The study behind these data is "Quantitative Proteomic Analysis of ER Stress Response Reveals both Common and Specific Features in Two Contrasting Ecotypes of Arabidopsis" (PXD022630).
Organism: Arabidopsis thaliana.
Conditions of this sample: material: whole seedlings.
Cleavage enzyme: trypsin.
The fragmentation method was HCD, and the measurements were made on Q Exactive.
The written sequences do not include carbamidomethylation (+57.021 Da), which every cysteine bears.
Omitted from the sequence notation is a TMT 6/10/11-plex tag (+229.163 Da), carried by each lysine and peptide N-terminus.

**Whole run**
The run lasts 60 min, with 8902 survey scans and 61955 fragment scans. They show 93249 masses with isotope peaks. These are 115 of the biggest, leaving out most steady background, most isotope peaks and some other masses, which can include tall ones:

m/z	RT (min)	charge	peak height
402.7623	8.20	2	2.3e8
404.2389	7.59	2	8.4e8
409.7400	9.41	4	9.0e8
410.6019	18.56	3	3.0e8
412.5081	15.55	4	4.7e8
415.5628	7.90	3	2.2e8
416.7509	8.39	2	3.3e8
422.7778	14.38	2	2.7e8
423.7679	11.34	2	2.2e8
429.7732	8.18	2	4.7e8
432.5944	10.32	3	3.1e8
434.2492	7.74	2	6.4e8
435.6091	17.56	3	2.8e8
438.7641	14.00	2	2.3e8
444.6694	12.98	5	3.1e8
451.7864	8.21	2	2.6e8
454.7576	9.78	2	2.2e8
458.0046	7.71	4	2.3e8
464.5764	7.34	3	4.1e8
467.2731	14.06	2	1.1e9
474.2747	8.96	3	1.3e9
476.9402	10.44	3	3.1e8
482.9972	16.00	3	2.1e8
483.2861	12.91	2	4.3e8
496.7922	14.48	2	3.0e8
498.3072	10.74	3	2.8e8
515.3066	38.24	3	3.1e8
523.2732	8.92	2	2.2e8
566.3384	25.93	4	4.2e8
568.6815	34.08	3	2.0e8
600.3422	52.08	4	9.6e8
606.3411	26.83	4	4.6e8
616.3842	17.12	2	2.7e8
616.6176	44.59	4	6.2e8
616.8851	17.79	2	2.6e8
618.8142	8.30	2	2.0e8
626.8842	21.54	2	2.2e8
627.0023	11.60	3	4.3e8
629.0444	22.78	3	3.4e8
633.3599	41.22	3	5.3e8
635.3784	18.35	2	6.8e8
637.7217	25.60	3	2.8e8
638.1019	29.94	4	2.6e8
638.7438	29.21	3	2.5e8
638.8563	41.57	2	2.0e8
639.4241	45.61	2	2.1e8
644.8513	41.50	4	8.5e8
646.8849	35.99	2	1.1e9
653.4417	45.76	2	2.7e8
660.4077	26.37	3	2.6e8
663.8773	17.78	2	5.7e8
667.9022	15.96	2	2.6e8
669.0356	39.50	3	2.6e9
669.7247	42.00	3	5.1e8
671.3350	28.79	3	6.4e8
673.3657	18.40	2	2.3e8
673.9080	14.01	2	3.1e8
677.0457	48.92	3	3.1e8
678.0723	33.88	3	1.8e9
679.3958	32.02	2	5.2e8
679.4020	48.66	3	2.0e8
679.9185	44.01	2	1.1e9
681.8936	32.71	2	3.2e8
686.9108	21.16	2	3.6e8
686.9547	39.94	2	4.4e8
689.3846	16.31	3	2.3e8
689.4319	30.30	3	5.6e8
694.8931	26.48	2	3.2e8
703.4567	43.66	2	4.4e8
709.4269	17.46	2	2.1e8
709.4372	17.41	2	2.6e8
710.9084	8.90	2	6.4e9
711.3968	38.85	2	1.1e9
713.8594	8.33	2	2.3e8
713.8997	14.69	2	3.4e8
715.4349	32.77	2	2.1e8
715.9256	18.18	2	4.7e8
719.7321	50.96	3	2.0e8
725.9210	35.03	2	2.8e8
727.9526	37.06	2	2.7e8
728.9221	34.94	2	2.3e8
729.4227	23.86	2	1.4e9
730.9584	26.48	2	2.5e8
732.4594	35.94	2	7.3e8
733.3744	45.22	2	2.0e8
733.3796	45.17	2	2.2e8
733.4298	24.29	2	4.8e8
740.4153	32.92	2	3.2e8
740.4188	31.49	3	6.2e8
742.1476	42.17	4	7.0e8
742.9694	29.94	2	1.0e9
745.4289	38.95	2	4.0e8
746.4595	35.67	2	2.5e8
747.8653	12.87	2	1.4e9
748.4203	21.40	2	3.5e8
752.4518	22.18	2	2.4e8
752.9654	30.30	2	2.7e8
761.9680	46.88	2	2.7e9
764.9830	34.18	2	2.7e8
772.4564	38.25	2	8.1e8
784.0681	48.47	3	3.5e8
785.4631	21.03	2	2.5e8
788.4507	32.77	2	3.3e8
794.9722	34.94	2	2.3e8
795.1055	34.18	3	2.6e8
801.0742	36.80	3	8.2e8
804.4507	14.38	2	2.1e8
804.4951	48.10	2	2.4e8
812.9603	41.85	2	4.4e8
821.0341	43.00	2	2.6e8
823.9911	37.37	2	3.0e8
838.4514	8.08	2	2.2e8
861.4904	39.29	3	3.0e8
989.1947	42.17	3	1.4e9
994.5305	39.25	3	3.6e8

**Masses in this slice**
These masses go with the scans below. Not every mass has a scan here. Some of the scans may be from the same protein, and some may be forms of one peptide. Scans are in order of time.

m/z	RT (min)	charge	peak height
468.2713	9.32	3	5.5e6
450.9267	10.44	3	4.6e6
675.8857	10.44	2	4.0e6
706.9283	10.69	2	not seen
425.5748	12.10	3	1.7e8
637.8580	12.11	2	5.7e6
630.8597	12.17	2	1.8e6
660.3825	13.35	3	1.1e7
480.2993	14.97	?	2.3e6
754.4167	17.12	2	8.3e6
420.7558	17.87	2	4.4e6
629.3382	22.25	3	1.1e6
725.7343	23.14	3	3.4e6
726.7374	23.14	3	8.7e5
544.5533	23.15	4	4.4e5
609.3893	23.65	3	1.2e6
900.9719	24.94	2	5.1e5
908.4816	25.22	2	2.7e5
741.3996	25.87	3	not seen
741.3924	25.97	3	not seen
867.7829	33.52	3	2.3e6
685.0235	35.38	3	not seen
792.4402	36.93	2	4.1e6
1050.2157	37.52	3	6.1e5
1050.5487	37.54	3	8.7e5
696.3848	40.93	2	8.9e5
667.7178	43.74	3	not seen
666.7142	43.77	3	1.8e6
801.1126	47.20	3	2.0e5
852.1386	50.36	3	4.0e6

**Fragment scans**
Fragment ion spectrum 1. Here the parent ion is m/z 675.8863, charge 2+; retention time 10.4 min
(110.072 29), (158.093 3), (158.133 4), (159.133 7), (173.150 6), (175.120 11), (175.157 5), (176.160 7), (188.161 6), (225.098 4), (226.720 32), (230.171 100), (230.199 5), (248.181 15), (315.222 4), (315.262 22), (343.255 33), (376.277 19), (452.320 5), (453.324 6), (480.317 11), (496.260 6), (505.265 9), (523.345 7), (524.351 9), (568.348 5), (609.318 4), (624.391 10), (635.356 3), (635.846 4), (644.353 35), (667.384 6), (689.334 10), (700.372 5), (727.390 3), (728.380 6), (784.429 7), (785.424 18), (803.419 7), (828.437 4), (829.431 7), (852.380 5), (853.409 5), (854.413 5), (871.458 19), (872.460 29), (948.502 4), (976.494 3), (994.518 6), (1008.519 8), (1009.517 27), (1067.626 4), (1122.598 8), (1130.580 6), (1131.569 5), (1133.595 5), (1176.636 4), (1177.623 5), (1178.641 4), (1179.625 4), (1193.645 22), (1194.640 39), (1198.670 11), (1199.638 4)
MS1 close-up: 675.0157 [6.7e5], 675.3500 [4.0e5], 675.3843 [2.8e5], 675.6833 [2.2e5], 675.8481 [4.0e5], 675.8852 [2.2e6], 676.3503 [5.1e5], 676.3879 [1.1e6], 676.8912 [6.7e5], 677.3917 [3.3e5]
Potential peptides: {"LHSCTFK": 0.90}
Assignments:
230.171: cleaved tag
343.255: b1
110.072: immonium H
315.262: a1
376.277: y1
871.458: y5
480.317: b2
624.391: y3
1008.519: y6
523.345: y2
784.429: y4
496.260: y6-NH3²⁺
667.384: p-NH3²⁺
452.320: a2
828.437: b5
727.390: b4

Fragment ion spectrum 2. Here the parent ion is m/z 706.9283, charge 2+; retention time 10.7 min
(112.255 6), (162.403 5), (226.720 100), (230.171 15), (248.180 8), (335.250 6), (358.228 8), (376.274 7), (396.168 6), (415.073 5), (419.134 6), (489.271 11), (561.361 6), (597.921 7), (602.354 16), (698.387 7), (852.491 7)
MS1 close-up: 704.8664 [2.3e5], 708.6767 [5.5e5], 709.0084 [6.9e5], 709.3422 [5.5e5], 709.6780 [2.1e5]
Potential peptides: {"QMLIHQGK": 0.90}
Assignments:
602.354: b3
230.171: cleaved tag
489.271: b2
358.228: b1
376.274: y1
852.491: b5
561.361: y3

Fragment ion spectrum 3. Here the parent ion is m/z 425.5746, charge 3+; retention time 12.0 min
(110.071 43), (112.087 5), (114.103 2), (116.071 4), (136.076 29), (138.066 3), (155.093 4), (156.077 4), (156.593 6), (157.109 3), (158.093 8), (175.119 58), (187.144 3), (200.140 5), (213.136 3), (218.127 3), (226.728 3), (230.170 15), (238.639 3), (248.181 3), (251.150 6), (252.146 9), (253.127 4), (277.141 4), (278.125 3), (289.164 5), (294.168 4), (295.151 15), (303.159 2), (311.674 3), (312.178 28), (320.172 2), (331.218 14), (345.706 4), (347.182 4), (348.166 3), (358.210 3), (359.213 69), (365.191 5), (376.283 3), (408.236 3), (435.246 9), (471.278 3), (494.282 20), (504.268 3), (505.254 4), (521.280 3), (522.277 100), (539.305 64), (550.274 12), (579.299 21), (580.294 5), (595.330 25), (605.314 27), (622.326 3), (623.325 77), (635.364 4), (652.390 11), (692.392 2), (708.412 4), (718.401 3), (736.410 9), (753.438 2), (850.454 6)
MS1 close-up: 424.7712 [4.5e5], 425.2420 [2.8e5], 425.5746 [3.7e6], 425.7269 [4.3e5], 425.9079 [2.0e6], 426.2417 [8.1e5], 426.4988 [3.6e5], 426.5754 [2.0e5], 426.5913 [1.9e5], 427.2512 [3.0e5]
Potential peptides: {"EYTINLHR": 0.90}
Assignments:
522.277: b2
623.325: b3
359.213: b1
539.305: y4
175.119: y1
110.071: immonium H
136.076: immonium Y
312.178: y2
605.314: b3-H2O
595.330: a3
494.282: a2
295.151: y2-NH3
230.170: cleaved tag
331.218: a1
652.390: y5
736.410: b4
158.093: y1-NH3
850.454: b5
156.593: y2²⁺
251.150: int(LH)
365.191: int(NLH)
112.087: immonium R-NH3
635.364: y5-NH3
708.412: a4
294.168: y2-H2O
718.401: b4-H2O
408.236: y3-NH3
213.136: y3²⁺
504.268: b2-H2O
157.109: y1-H2O
753.438: y6

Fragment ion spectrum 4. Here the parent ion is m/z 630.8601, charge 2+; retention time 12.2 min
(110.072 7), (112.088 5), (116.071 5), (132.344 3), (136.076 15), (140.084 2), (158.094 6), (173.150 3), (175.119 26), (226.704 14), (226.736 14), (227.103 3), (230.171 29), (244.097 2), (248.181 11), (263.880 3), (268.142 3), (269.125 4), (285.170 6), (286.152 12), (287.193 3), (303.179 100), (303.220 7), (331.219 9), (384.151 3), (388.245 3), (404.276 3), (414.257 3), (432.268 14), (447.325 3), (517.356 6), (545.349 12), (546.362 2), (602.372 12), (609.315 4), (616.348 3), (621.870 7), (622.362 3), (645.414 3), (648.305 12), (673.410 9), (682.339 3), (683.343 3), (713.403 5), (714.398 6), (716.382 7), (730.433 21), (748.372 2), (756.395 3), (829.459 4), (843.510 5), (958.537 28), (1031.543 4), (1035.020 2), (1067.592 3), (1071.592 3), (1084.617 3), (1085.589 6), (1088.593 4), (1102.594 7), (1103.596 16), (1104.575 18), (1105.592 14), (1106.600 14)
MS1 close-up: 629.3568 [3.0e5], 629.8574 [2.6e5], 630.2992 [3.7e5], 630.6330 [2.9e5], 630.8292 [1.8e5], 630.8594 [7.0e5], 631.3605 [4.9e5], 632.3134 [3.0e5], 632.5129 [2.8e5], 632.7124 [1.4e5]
Potential peptides: {"TTIGAGLDQR": 0.90}
Assignments:
303.179: y2
230.171: cleaved tag
958.537: b8
175.119: y1
730.433: b6
432.268: b2
602.372: b4
286.152: y2-NH3
545.349: b3
331.219: b1
673.410: b5
303.220: a1
517.356: a3
285.170: y2-H2O
158.094: y1-NH3
112.088: immonium R-NH3
843.510: b7
829.459: y8
414.257: b2-H2O
645.414: a5
404.276: a2
244.097: int(DQ)

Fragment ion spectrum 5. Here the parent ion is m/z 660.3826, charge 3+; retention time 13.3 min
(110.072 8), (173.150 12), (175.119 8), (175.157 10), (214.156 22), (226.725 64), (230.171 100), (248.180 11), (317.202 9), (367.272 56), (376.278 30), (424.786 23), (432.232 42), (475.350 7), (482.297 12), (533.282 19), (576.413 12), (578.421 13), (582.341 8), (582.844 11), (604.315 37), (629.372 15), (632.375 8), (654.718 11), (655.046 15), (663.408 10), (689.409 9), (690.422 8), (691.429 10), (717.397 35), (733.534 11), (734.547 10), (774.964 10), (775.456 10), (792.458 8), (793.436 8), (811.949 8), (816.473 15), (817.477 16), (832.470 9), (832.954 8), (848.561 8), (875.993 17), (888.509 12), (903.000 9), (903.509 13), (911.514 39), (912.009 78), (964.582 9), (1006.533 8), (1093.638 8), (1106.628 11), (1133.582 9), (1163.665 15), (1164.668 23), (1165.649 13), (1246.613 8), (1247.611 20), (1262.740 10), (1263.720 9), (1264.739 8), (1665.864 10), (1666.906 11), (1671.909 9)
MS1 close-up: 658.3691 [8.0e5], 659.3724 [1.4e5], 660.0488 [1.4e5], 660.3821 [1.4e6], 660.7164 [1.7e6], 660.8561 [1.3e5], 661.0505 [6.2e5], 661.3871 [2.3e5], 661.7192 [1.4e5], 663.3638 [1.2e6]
Potential peptides: {"SDTAIVAEDDKK": 0.90}
Assignments:
230.171: cleaved tag
367.272: y2²⁺
432.232: b2
604.315: b4
717.397: b5
376.278: y1
424.786: y3²⁺
533.282: b3
655.046: p-NH3³⁺ isotope
1163.665: y6
816.473: b6
482.297: y4²⁺
654.718: p-NH3³⁺
733.534: y2
734.547: y2 isotope
1262.740: y7
689.409: a5
317.202: b1
1246.613: b10
793.436: b11-H2O²⁺
582.341: y6²⁺
848.561: y3
690.422: a5 isotope

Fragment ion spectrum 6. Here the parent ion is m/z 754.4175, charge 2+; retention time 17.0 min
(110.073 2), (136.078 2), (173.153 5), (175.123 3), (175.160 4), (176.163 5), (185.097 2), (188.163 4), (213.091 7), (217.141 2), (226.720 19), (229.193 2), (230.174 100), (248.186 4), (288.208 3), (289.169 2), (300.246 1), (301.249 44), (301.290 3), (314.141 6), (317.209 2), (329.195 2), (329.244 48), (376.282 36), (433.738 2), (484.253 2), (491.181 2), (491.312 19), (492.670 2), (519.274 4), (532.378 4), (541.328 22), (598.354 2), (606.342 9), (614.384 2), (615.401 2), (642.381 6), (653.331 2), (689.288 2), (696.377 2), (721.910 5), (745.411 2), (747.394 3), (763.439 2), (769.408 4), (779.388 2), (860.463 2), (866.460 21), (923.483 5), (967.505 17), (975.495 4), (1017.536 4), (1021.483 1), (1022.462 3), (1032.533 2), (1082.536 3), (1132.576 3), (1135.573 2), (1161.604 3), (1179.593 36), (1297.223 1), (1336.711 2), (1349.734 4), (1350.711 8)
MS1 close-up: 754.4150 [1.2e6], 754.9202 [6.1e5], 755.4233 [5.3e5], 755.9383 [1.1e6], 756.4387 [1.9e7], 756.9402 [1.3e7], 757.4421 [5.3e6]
Potential peptides: {"VPDTPYDDK": 0.99}
Assignments:
230.174: cleaved tag
329.244: b1
301.249: a1
376.282: y1
1179.593: y8
541.328: b3
866.460: y5
491.312: y2
967.505: y6
606.342: y3
213.091: int(PD)
642.381: b4
314.141: int(PDT)
769.408: y4
1017.536: b7
1082.536: y7
136.078: immonium Y
614.384: a4
689.288: int(PDTPYD)
745.411: p-H2O²⁺
433.738: y5²⁺
185.097: int(PD-CO)
491.181: int(PYDD)
484.253: y6²⁺

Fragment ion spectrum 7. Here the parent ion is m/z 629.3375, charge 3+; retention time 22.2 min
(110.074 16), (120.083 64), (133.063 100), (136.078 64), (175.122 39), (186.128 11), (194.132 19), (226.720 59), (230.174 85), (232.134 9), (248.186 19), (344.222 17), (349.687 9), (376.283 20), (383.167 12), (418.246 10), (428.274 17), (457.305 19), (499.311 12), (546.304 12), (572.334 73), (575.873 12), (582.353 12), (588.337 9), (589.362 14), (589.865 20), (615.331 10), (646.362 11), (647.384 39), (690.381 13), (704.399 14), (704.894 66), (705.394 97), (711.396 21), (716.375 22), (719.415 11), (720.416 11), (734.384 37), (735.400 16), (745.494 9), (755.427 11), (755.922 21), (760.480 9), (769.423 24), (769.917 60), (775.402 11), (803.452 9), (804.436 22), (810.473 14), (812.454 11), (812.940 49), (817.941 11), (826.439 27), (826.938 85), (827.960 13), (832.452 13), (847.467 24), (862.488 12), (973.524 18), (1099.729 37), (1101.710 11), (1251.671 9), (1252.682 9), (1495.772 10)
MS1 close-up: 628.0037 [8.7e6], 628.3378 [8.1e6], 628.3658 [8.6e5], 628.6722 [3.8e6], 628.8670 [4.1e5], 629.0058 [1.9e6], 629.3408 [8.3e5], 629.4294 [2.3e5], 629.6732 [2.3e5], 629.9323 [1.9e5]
Potential peptides: {"GMQSTIYVEM[+15.9949]APGVR at M+2": 0.99}
Assignments:
230.174: cleaved tag
136.078: immonium Y
175.122: y1
734.384: b5
847.467: b6
716.375: b5-H2O
711.396: y7-CH4SO
973.524: y9-CH4SO
428.274: y4
810.473: y8-CH4SO
546.304: b3
499.311: y5
582.353: y6-CH4SO
775.402: y7
646.362: y6
418.246: b2
615.331: b4-H2O
1252.682: y11 isotope
1251.671: y11

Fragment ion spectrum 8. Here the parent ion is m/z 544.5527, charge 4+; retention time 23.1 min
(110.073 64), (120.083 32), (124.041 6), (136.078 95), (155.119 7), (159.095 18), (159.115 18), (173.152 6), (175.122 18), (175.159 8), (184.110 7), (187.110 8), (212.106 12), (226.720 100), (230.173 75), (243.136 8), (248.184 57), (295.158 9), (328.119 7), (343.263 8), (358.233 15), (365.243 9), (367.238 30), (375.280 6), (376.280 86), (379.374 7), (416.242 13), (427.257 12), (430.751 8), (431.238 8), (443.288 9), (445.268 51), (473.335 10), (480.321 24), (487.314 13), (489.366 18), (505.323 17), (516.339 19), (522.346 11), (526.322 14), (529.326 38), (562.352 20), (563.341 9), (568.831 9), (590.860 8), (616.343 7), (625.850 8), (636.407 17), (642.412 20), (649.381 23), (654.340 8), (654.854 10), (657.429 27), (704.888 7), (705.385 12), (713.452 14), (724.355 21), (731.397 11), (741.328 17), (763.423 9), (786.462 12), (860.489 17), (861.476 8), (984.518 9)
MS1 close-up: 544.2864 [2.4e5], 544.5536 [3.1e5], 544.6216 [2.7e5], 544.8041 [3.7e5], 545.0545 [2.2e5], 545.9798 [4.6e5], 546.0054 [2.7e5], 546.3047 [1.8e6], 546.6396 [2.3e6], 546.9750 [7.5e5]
Potential peptides: {"QSVIEESVVDPNSGEK": 0.99}
Assignments:
376.280: y1
230.173: cleaved tag
445.268: b2
657.429: b4
649.381: y4
562.352: y3
516.339: a3
505.323: y2
860.489: y6
358.233: b1
526.322: b3-H2O
487.314: y2-H2O
427.257: b2-H2O
786.462: b5
984.518: b7-H2O
763.423: y5
430.751: y6²⁺

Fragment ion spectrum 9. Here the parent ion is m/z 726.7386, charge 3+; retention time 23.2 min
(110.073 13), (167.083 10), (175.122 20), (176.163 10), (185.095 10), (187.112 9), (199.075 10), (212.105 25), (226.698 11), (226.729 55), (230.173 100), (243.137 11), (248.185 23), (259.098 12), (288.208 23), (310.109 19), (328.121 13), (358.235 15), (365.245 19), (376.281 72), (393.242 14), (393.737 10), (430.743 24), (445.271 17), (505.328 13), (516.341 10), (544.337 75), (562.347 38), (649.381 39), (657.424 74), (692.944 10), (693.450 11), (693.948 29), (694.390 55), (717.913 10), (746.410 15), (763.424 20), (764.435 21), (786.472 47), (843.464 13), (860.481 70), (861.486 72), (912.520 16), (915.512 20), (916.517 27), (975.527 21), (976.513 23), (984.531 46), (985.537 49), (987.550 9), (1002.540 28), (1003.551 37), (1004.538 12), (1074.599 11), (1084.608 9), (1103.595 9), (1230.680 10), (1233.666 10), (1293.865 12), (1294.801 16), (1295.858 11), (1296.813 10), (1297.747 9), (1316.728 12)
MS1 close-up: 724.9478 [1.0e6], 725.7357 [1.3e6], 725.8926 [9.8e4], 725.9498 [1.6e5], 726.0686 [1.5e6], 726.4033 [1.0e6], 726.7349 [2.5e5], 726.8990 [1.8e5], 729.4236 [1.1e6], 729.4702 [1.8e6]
Potential peptides: {"QSVIEESVVDPNSGEK at M+3": 0.99}
Assignments:
230.173: cleaved tag
544.337: b3
657.424: b4
861.486: y6 isotope
376.281: y1
860.481: y6
985.537: b7-H2O isotope
786.472: b5
984.531: b7-H2O
649.381: y4
562.347: y3
1003.551: b7 isotope
1002.540: b7
916.517: b6 isotope
212.105: int(PN)
430.743: y6²⁺
764.435: y5 isotope
915.512: b6
763.424: y5
445.271: b2
358.235: b1
746.410: y5-NH3
843.464: y6-NH3
505.328: y2
1004.538: b7 2nd isotope
259.098: int(EE)
243.137: int(IE)
516.341: a3
187.112: int(SV)

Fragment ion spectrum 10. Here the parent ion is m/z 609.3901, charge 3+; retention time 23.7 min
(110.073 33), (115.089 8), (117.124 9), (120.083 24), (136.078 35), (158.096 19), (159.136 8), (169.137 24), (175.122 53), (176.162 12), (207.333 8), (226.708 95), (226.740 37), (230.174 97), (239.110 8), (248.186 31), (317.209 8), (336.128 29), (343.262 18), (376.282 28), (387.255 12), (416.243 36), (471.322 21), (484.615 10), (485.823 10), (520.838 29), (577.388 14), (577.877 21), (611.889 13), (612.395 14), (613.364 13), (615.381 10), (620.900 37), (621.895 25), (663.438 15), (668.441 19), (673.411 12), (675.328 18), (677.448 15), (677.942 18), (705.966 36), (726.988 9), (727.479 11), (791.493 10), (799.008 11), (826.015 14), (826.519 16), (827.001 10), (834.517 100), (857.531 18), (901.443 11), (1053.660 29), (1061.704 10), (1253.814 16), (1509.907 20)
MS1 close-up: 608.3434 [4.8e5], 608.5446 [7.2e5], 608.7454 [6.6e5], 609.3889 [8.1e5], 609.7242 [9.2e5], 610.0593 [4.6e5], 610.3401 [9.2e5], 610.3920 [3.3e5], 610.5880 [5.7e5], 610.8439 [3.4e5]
Potential peptides: unassigned

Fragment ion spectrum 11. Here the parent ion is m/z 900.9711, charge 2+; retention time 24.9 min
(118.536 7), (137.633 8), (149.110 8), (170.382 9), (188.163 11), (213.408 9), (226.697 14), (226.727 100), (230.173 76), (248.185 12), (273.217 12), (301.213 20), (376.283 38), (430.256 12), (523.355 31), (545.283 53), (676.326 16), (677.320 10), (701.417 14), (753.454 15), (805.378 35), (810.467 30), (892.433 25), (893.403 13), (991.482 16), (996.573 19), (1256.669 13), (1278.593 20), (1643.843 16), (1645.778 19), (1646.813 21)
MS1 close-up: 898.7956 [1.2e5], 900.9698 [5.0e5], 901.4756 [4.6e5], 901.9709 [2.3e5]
Potential peptides: {"AEDMESVGTEFK": 0.99}
Assignments:
230.173: cleaved tag
545.283: b3
376.283: y1
805.378: b5
523.355: y2
810.467: y5
1278.593: b10
301.213: b1
996.573: y7
991.482: b7
676.326: b4
753.454: y4
1256.669: y9
273.217: a1
430.256: b2
677.320: b4 isotope

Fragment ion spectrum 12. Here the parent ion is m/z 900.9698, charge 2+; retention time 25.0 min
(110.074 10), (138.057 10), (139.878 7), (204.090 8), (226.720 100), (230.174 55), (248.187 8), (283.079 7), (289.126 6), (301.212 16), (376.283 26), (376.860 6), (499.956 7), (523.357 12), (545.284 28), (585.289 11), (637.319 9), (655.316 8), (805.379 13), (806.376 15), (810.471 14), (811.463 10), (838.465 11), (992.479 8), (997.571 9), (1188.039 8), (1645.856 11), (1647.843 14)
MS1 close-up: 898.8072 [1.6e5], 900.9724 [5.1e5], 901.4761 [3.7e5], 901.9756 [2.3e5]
Same precursor as scan 11 and at about the same time. Shared peaks include that scan's b1, b3, b5, y1, y2 and y5.
Potential peptides: {"AEDMESVGTEFK": 0.99}
Assignments:
230.174: cleaved tag
545.284: b3
376.283: y1
301.212: b1
810.471: y5
805.379: b5
523.357: y2
811.463: y5 isotope

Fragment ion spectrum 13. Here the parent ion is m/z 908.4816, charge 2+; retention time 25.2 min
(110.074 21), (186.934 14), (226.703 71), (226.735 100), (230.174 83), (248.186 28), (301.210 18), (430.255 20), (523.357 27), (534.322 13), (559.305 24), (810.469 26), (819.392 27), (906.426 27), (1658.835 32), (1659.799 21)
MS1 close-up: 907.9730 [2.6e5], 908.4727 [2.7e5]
Potential peptides: {"AEEMESVGTEFK at M+1": 0.99}
Assignments:
230.174: cleaved tag
906.426: b6
819.392: b5
523.357: y2
810.469: y5
559.305: b3
430.255: b2
301.210: b1

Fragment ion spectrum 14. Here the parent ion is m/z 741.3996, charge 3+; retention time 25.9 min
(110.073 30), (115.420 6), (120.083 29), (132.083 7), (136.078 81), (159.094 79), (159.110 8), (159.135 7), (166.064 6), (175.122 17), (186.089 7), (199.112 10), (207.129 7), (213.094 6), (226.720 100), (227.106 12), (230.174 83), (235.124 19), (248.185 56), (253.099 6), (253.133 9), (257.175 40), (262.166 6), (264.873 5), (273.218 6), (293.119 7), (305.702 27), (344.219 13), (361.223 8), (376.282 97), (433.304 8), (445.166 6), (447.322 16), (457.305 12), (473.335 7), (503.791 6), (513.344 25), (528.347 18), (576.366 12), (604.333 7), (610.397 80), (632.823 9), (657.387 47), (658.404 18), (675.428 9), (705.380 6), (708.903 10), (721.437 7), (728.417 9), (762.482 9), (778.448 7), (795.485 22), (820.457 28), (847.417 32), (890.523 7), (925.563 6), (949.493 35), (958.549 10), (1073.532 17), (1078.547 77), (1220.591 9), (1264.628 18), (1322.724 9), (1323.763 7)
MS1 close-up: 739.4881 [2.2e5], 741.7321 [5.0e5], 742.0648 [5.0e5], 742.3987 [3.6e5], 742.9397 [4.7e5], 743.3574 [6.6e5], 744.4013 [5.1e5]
Potential peptides: {"NIAEYEEWYGQPHK": 0.99}
Assignments:
376.282: y1
230.174: cleaved tag
136.078: immonium Y
610.397: y3
159.094: immonium W
1078.547: b7
657.387: b4
257.175: y2²⁺
949.493: b6
110.073: immonium H
820.457: b5
305.702: y3²⁺
513.344: y2
795.485: y5
235.124: int(PH)
528.347: b3
1264.628: b8
344.219: b1
457.305: b2
958.549: y6
361.223: y4-NH3²⁺
721.437: y4-NH3
293.119: int(EY)
778.448: y5-NH3
207.129: int(PH-CO)
186.089: int(GQ)

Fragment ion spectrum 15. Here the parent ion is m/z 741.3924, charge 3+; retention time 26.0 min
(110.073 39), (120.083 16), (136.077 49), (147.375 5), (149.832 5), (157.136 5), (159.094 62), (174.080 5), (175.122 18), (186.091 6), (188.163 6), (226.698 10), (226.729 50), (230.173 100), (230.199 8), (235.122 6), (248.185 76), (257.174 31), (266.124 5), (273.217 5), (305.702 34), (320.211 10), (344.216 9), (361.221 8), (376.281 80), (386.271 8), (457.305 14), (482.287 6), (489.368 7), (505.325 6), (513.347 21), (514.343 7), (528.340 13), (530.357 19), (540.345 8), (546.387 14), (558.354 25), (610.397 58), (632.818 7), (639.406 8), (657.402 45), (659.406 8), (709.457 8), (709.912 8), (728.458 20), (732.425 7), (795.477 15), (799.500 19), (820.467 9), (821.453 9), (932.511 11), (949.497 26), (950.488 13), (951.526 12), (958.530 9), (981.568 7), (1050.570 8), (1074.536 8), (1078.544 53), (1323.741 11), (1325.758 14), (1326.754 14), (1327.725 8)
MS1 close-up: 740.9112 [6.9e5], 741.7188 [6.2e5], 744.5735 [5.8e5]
The same precursor as scan 14 and at about the same time. Recurring here: scan 14's b7, y1, y2, y2²⁺, y3, y3²⁺, y5 and y6.
Potential peptides: {"NIAEYEEWYGQPHK": 0.99}
Assignments:
230.173: cleaved tag
376.281: y1
159.094: immonium W
610.397: y3
1078.544: b7
136.077: immonium Y
110.073: immonium H
305.702: y3²⁺
257.174: y2²⁺
949.497: b6
513.347: y2
795.477: y5
457.305: b2
528.340: b3
950.488: b6 isotope
958.530: y6
344.216: b1
361.221: y4-NH3²⁺
514.343: y2 isotope
235.122: int(PH)
186.091: int(GQ)

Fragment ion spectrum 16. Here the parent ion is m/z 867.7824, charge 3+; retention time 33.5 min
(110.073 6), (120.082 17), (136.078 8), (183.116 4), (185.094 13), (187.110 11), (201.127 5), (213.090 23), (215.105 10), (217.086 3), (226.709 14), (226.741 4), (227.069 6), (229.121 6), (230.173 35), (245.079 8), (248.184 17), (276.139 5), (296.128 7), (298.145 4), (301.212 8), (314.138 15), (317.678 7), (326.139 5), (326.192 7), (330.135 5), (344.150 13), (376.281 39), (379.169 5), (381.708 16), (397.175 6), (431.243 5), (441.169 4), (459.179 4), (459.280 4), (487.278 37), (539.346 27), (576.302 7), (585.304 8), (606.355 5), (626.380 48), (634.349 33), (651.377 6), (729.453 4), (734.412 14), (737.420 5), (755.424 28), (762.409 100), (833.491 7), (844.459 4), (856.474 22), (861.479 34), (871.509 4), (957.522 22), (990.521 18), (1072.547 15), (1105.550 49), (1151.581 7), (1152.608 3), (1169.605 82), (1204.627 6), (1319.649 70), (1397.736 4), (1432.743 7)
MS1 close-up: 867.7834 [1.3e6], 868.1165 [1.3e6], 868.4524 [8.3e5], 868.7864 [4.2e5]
Potential peptides: {"AGEFQVEDVDIPDTTESYK": 0.99}
Assignments:
762.409: b5
1169.605: y8
1319.649: b10
1105.550: b8
626.380: y3
376.281: y1
487.278: b3
230.173: cleaved tag
861.479: b6
634.349: b4
755.424: y4
539.346: y2
213.090: int(PD)
856.474: y5
957.522: y6
990.521: b7
120.082: immonium F
1072.547: y7
314.138: int(PDT)
734.412: a5
344.150: int(VED)
185.094: int(PD-CO)
187.110: int(DV-CO)
215.105: int(DV)
136.078: immonium Y
585.304: y8²⁺
245.079: int(ED)
301.212: b1
296.128: int(PDT-H2O)
833.491: a6
1432.743: b11
576.302: y8-H2O²⁺
229.121: int(VE)
227.069: int(ED-H2O)
1204.627: b9
330.135: int(DVD)
326.139: int(VED-H2O)
737.420: y4-H2O
201.127: int(VE-CO)
606.355: a4
276.139: int(FQ)
459.179: int(EDVD)
459.280: a3
844.459: b6-NH3
217.086: int(DT)

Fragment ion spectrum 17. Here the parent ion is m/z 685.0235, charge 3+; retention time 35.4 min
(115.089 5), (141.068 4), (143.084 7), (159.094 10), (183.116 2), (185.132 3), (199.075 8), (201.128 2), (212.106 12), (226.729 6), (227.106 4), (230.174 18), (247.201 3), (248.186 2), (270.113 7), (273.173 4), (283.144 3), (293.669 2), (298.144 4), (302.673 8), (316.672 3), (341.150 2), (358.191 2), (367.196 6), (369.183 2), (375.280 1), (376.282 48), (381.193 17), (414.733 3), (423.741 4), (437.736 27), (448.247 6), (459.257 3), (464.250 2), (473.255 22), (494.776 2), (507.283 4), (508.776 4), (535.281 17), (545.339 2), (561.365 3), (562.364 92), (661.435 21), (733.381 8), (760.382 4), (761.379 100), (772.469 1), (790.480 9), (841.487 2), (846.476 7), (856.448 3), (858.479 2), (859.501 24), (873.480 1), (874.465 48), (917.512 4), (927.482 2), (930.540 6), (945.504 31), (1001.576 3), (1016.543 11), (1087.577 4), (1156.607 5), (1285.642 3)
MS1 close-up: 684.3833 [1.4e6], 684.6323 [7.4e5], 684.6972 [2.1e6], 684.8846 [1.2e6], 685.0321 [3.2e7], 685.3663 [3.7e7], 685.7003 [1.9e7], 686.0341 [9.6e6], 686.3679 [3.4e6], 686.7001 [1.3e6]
Potential peptides: no confident match

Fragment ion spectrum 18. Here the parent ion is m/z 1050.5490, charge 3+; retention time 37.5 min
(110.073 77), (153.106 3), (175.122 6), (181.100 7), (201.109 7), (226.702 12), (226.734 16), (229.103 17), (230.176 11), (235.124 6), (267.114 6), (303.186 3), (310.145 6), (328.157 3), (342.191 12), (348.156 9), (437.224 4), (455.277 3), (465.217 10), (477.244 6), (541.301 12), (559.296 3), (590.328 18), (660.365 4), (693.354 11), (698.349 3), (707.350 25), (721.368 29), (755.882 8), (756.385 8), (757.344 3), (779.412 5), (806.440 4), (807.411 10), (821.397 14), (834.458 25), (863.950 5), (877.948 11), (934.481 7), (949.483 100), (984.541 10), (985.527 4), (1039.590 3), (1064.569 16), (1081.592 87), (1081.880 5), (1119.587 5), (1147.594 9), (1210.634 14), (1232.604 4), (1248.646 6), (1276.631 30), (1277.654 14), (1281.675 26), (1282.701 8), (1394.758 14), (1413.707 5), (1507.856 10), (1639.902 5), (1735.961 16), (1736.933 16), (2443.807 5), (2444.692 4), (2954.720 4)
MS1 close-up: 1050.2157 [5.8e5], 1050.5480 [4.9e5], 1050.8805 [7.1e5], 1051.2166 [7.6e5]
Potential peptides: {"SCLMIDPTEHPMLLAEPPLNTQQQR at M+1": 0.99}
Assignments:
949.483: b6
1081.592: y9
110.073: immonium H
1276.631: b9
721.368: b4
1281.675: y11
834.458: b5
707.350: b10²⁺
590.328: b3
229.103: int(PM)
1735.961: y15
1064.569: y9-NH3
1277.654: b9 isotope
1394.758: y12
821.397: b12²⁺
1210.634: y10
342.191: int(PML)
541.301: y9²⁺
877.948: b13²⁺
230.176: cleaved tag
984.541: y8
465.217: int(PTEH)
1507.856: y13
1147.594: b8
756.385: y6-H2O
755.882: b11²⁺
934.481: b14²⁺
201.109: int(PM-CO)
175.122: y1
1248.646: a9
477.244: b2
267.114: int(EH)
310.145: int(PTE-H2O)
235.124: int(HP)
1119.587: a8
1413.707: b10
660.365: y5
698.349: b10-H2O²⁺
328.157: int(PTE)
455.277: int(PMLL)
559.296: y4
303.186: y2

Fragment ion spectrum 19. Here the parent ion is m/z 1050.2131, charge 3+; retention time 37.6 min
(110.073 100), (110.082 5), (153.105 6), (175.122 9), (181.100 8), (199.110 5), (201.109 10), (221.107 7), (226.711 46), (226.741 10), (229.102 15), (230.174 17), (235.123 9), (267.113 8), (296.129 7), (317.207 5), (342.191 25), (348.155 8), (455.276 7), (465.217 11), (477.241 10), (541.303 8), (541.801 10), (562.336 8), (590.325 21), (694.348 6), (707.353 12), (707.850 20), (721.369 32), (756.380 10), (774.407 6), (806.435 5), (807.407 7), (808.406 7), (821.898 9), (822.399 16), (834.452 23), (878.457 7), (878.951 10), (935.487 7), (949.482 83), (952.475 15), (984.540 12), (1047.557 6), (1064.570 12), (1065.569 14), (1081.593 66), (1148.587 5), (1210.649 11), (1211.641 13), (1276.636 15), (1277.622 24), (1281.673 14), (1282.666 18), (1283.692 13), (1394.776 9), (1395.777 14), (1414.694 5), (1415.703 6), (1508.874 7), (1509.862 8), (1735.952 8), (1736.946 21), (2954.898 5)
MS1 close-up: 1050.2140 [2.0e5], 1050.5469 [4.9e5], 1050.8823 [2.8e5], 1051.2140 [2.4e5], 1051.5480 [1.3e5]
Potential peptides: {"SCLMIDPTEHPMLLAEPPLNTQQQR": 0.99}
Assignments:
110.073: immonium H
949.482: b6
1081.593: y9
721.369: b4
342.191: int(PML)
1277.622: b9 isotope
834.452: b5
590.325: b3
707.850: b10²⁺ isotope
1282.666: y11 isotope
230.174: cleaved tag
1276.636: b9
229.102: int(PM)
1065.569: y9-NH3 isotope
1281.673: y11
1395.777: y12 isotope
1211.641: y10 isotope
1064.570: y9-NH3
707.353: b10²⁺
984.540: y8
1210.649: y10
465.217: int(PTEH)
541.801: y9²⁺ isotope
756.380: y6-H2O
201.109: int(PM-CO)
477.241: b2
1394.776: y12
235.123: int(HP)
175.122: y1
541.303: y9²⁺
562.336: a3
181.100: int(PT-H2O)
1735.952: y15
267.113: int(EH)
455.276: int(PMLL)
774.407: y6
317.207: b1
199.110: int(PT)

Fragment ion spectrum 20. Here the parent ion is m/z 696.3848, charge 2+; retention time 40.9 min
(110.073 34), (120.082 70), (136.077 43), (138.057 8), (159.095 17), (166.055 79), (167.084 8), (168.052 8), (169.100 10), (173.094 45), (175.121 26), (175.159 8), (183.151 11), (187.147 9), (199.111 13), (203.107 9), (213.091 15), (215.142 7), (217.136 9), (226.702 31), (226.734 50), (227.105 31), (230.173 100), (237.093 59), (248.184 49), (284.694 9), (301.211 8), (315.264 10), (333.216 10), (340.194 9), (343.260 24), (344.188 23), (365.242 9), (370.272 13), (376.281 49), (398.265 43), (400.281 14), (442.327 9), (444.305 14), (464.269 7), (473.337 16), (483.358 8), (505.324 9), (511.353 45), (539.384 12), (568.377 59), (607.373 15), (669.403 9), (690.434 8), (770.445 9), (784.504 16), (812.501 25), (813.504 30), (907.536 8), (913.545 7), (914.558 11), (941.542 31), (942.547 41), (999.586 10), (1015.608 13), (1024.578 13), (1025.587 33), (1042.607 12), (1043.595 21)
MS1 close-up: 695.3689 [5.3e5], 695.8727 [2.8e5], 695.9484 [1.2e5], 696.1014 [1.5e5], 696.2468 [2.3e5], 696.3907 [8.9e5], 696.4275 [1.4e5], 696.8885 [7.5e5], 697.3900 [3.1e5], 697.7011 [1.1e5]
Potential peptides: no peptide assigned

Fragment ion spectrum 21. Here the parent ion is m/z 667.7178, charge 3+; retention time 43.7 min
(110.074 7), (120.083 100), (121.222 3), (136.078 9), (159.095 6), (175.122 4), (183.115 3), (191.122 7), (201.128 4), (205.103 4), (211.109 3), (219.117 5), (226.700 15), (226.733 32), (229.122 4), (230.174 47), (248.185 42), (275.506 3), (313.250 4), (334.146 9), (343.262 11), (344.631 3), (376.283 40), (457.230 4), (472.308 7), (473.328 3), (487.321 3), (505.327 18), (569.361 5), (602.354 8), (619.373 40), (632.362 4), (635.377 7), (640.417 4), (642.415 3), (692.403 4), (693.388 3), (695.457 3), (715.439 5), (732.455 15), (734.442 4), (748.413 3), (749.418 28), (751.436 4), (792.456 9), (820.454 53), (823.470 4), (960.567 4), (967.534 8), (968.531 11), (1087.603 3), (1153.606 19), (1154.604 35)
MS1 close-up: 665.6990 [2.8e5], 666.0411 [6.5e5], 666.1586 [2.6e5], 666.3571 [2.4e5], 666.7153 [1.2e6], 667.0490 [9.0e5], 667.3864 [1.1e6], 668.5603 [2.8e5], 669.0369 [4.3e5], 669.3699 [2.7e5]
Potential peptides: {"IEYGGAFADLLNEK at M+3": 0.99}
Assignments:
120.083: immonium F
820.454: b6
230.174: cleaved tag
619.373: y3
376.283: y1
1154.604: b9 isotope
749.418: b5
1153.606: b9
505.327: y2
732.455: y4
968.531: b7 isotope
343.262: b1
792.456: a6
136.078: immonium Y
334.146: int(FAD)
602.354: y3-NH3
967.534: b7
472.308: b2
635.377: b3
191.122: int(AF-CO)
715.439: y4-NH3
219.117: int(AF)
229.122: int(DL)
692.403: b4
201.128: int(DL-CO)
960.567: y6
487.321: y2-H2O

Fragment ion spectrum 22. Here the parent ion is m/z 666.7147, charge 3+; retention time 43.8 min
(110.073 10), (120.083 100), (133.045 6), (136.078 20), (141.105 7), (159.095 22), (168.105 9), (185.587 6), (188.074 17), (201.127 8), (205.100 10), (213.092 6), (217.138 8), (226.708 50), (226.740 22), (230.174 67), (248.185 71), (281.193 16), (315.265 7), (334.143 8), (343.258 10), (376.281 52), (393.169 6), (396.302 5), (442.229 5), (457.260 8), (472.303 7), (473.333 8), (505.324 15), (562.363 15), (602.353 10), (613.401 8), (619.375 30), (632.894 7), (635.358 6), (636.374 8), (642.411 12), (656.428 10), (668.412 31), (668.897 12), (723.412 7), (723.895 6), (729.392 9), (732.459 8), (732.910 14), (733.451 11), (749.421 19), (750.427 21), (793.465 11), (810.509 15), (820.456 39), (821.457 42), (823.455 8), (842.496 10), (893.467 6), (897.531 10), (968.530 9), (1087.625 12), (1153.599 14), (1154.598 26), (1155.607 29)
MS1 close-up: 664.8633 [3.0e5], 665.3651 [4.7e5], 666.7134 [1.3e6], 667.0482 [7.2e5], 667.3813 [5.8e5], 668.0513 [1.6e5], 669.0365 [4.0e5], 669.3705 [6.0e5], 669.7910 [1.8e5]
Potential peptides: {"IEYGGAFADLLNEK": 0.99}
Assignments:
120.083: immonium F
230.174: cleaved tag
376.281: y1
821.457: b6 isotope
820.456: b6
619.375: y3
136.078: immonium Y
749.421: b5
505.324: y2
1153.599: b9
343.258: b1
602.353: y3-NH3
334.143: int(FAD)
732.459: y4
472.303: b2
315.265: a1
635.358: b3

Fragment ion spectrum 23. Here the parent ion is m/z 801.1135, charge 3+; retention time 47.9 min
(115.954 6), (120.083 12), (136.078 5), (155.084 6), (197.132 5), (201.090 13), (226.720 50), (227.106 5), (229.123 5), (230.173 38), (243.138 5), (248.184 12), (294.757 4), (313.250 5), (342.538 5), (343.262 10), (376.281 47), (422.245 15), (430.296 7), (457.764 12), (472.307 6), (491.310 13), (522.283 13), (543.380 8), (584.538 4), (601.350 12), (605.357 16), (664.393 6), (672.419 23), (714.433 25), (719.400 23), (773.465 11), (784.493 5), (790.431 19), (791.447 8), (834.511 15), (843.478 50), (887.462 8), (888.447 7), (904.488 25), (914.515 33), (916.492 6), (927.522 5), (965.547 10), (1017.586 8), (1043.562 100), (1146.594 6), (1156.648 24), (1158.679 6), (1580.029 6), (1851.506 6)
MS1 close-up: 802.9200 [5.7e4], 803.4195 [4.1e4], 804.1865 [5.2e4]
Potential peptides: {"LEELEAELVEINANNDK": 0.99}
Assignments:
1043.562: b7
843.478: b5
376.281: y1
230.173: cleaved tag
914.515: b6
904.488: y6
714.433: b4
1156.648: b8
719.400: y4
790.431: y5
605.357: y3
201.090: int(EA)
491.310: y2
601.350: b3
343.262: b1
887.462: y6-NH3
791.447: y5 isotope
1017.586: y7
472.307: b2
229.123: int(VE)
243.138: int(EL)

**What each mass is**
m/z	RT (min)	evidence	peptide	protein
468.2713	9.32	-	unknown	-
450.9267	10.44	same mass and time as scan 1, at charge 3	LHSCTFK	RPL31A (or a close relative)
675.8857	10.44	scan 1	LHSCTFK	RPL31A (or a close relative)
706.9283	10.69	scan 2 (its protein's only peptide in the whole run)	QMLIHQGK	RAD23C (or a close relative) (rests on one peptide)
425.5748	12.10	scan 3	EYTINLHR	RPL31A (or a close relative)
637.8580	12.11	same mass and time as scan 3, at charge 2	EYTINLHR	RPL31A (or a close relative)
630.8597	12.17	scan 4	TTIGAGLDQR	VHA-a2
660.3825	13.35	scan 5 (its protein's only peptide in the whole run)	SDTAIVAEDDKK	ALB4 (rests on one peptide)
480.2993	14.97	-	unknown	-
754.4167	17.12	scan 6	VPDTPYDDK	ARP4
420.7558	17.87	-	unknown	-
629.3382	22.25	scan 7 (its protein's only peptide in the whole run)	GMQSTIYVEM[+15.9949]APGVR at M+2	At2g19940 (rests on one peptide)
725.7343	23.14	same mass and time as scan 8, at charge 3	QSVIEESVVDPNSGEK	VHA-a2
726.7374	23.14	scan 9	QSVIEESVVDPNSGEK at M+3	VHA-a2
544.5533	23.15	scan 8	QSVIEESVVDPNSGEK	VHA-a2
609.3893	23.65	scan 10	unknown	-
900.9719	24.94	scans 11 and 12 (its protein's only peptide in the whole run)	AEDMESVGTEFK	a variant or close relative of CYP706A6 (A0A178V0L4) (rests on one peptide)
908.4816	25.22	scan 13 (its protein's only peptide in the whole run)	AEEMESVGTEFK at M+1	CYP706A6 (A0A178V0L4) (rests on one peptide)
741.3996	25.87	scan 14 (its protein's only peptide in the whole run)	NIAEYEEWYGQPHK	At2g19940 (rests on one peptide)
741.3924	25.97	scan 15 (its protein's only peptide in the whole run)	NIAEYEEWYGQPHK	At2g19940 (rests on one peptide)
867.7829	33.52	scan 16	AGEFQVEDVDIPDTTESYK	ARP4
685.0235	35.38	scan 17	unknown	-
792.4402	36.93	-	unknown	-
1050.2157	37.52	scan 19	SCLMIDPTEHPMLLAEPPLNTQQQR	ARP4
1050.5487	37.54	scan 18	SCLMIDPTEHPMLLAEPPLNTQQQR at M+1	ARP4
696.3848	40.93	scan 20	unknown	-
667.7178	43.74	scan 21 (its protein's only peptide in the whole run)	IEYGGAFADLLNEK at M+3	SAM-dependent MTase RsmB/NOP-type domain-containing protein (Q9LK54) (rests on one peptide)
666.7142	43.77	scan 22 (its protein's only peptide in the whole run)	IEYGGAFADLLNEK	SAM-dependent MTase RsmB/NOP-type domain-containing protein (Q9LK54) (rests on one peptide)
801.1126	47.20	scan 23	LEELEAELVEINANNDK	VHA-a2
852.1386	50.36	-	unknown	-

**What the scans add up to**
- Scans 1 and 3: 2 peptides of Large ribosomal subunit protein eL31z (RPL31A, Q9SLL7). These scans cover residues 15-22 and 24-30 of its 119 residues. Each could also come from a close relative.
- Scans 4, 8, 9 and 23: 3 peptides of V-type proton ATPase subunit a2 (VHA-a2, Q9SJT7). These scans cover residues 111-127, 223-238 and 294-303 of its 821 residues.
- Scans 6, 16, 18 and 19: 3 peptides of Actin-related protein 4 (ARP4, Q84M92). These scans cover residues 116-140, 237-255 and 273-281 of its 441 residues.
- Scans 7, 14 and 15: 2 peptides of Probable N-acetyl-gamma-glutamyl-phosphate reductase, chloroplastic (At2g19940, Q93Z70). These scans cover residues 161-174 and 296-310 of its 401 residues.
- Scans 11, 12 and 13: 2 peptides of CYP706A6 (AXX17_At4g13850, A0A178V0L4) or of its close relatives.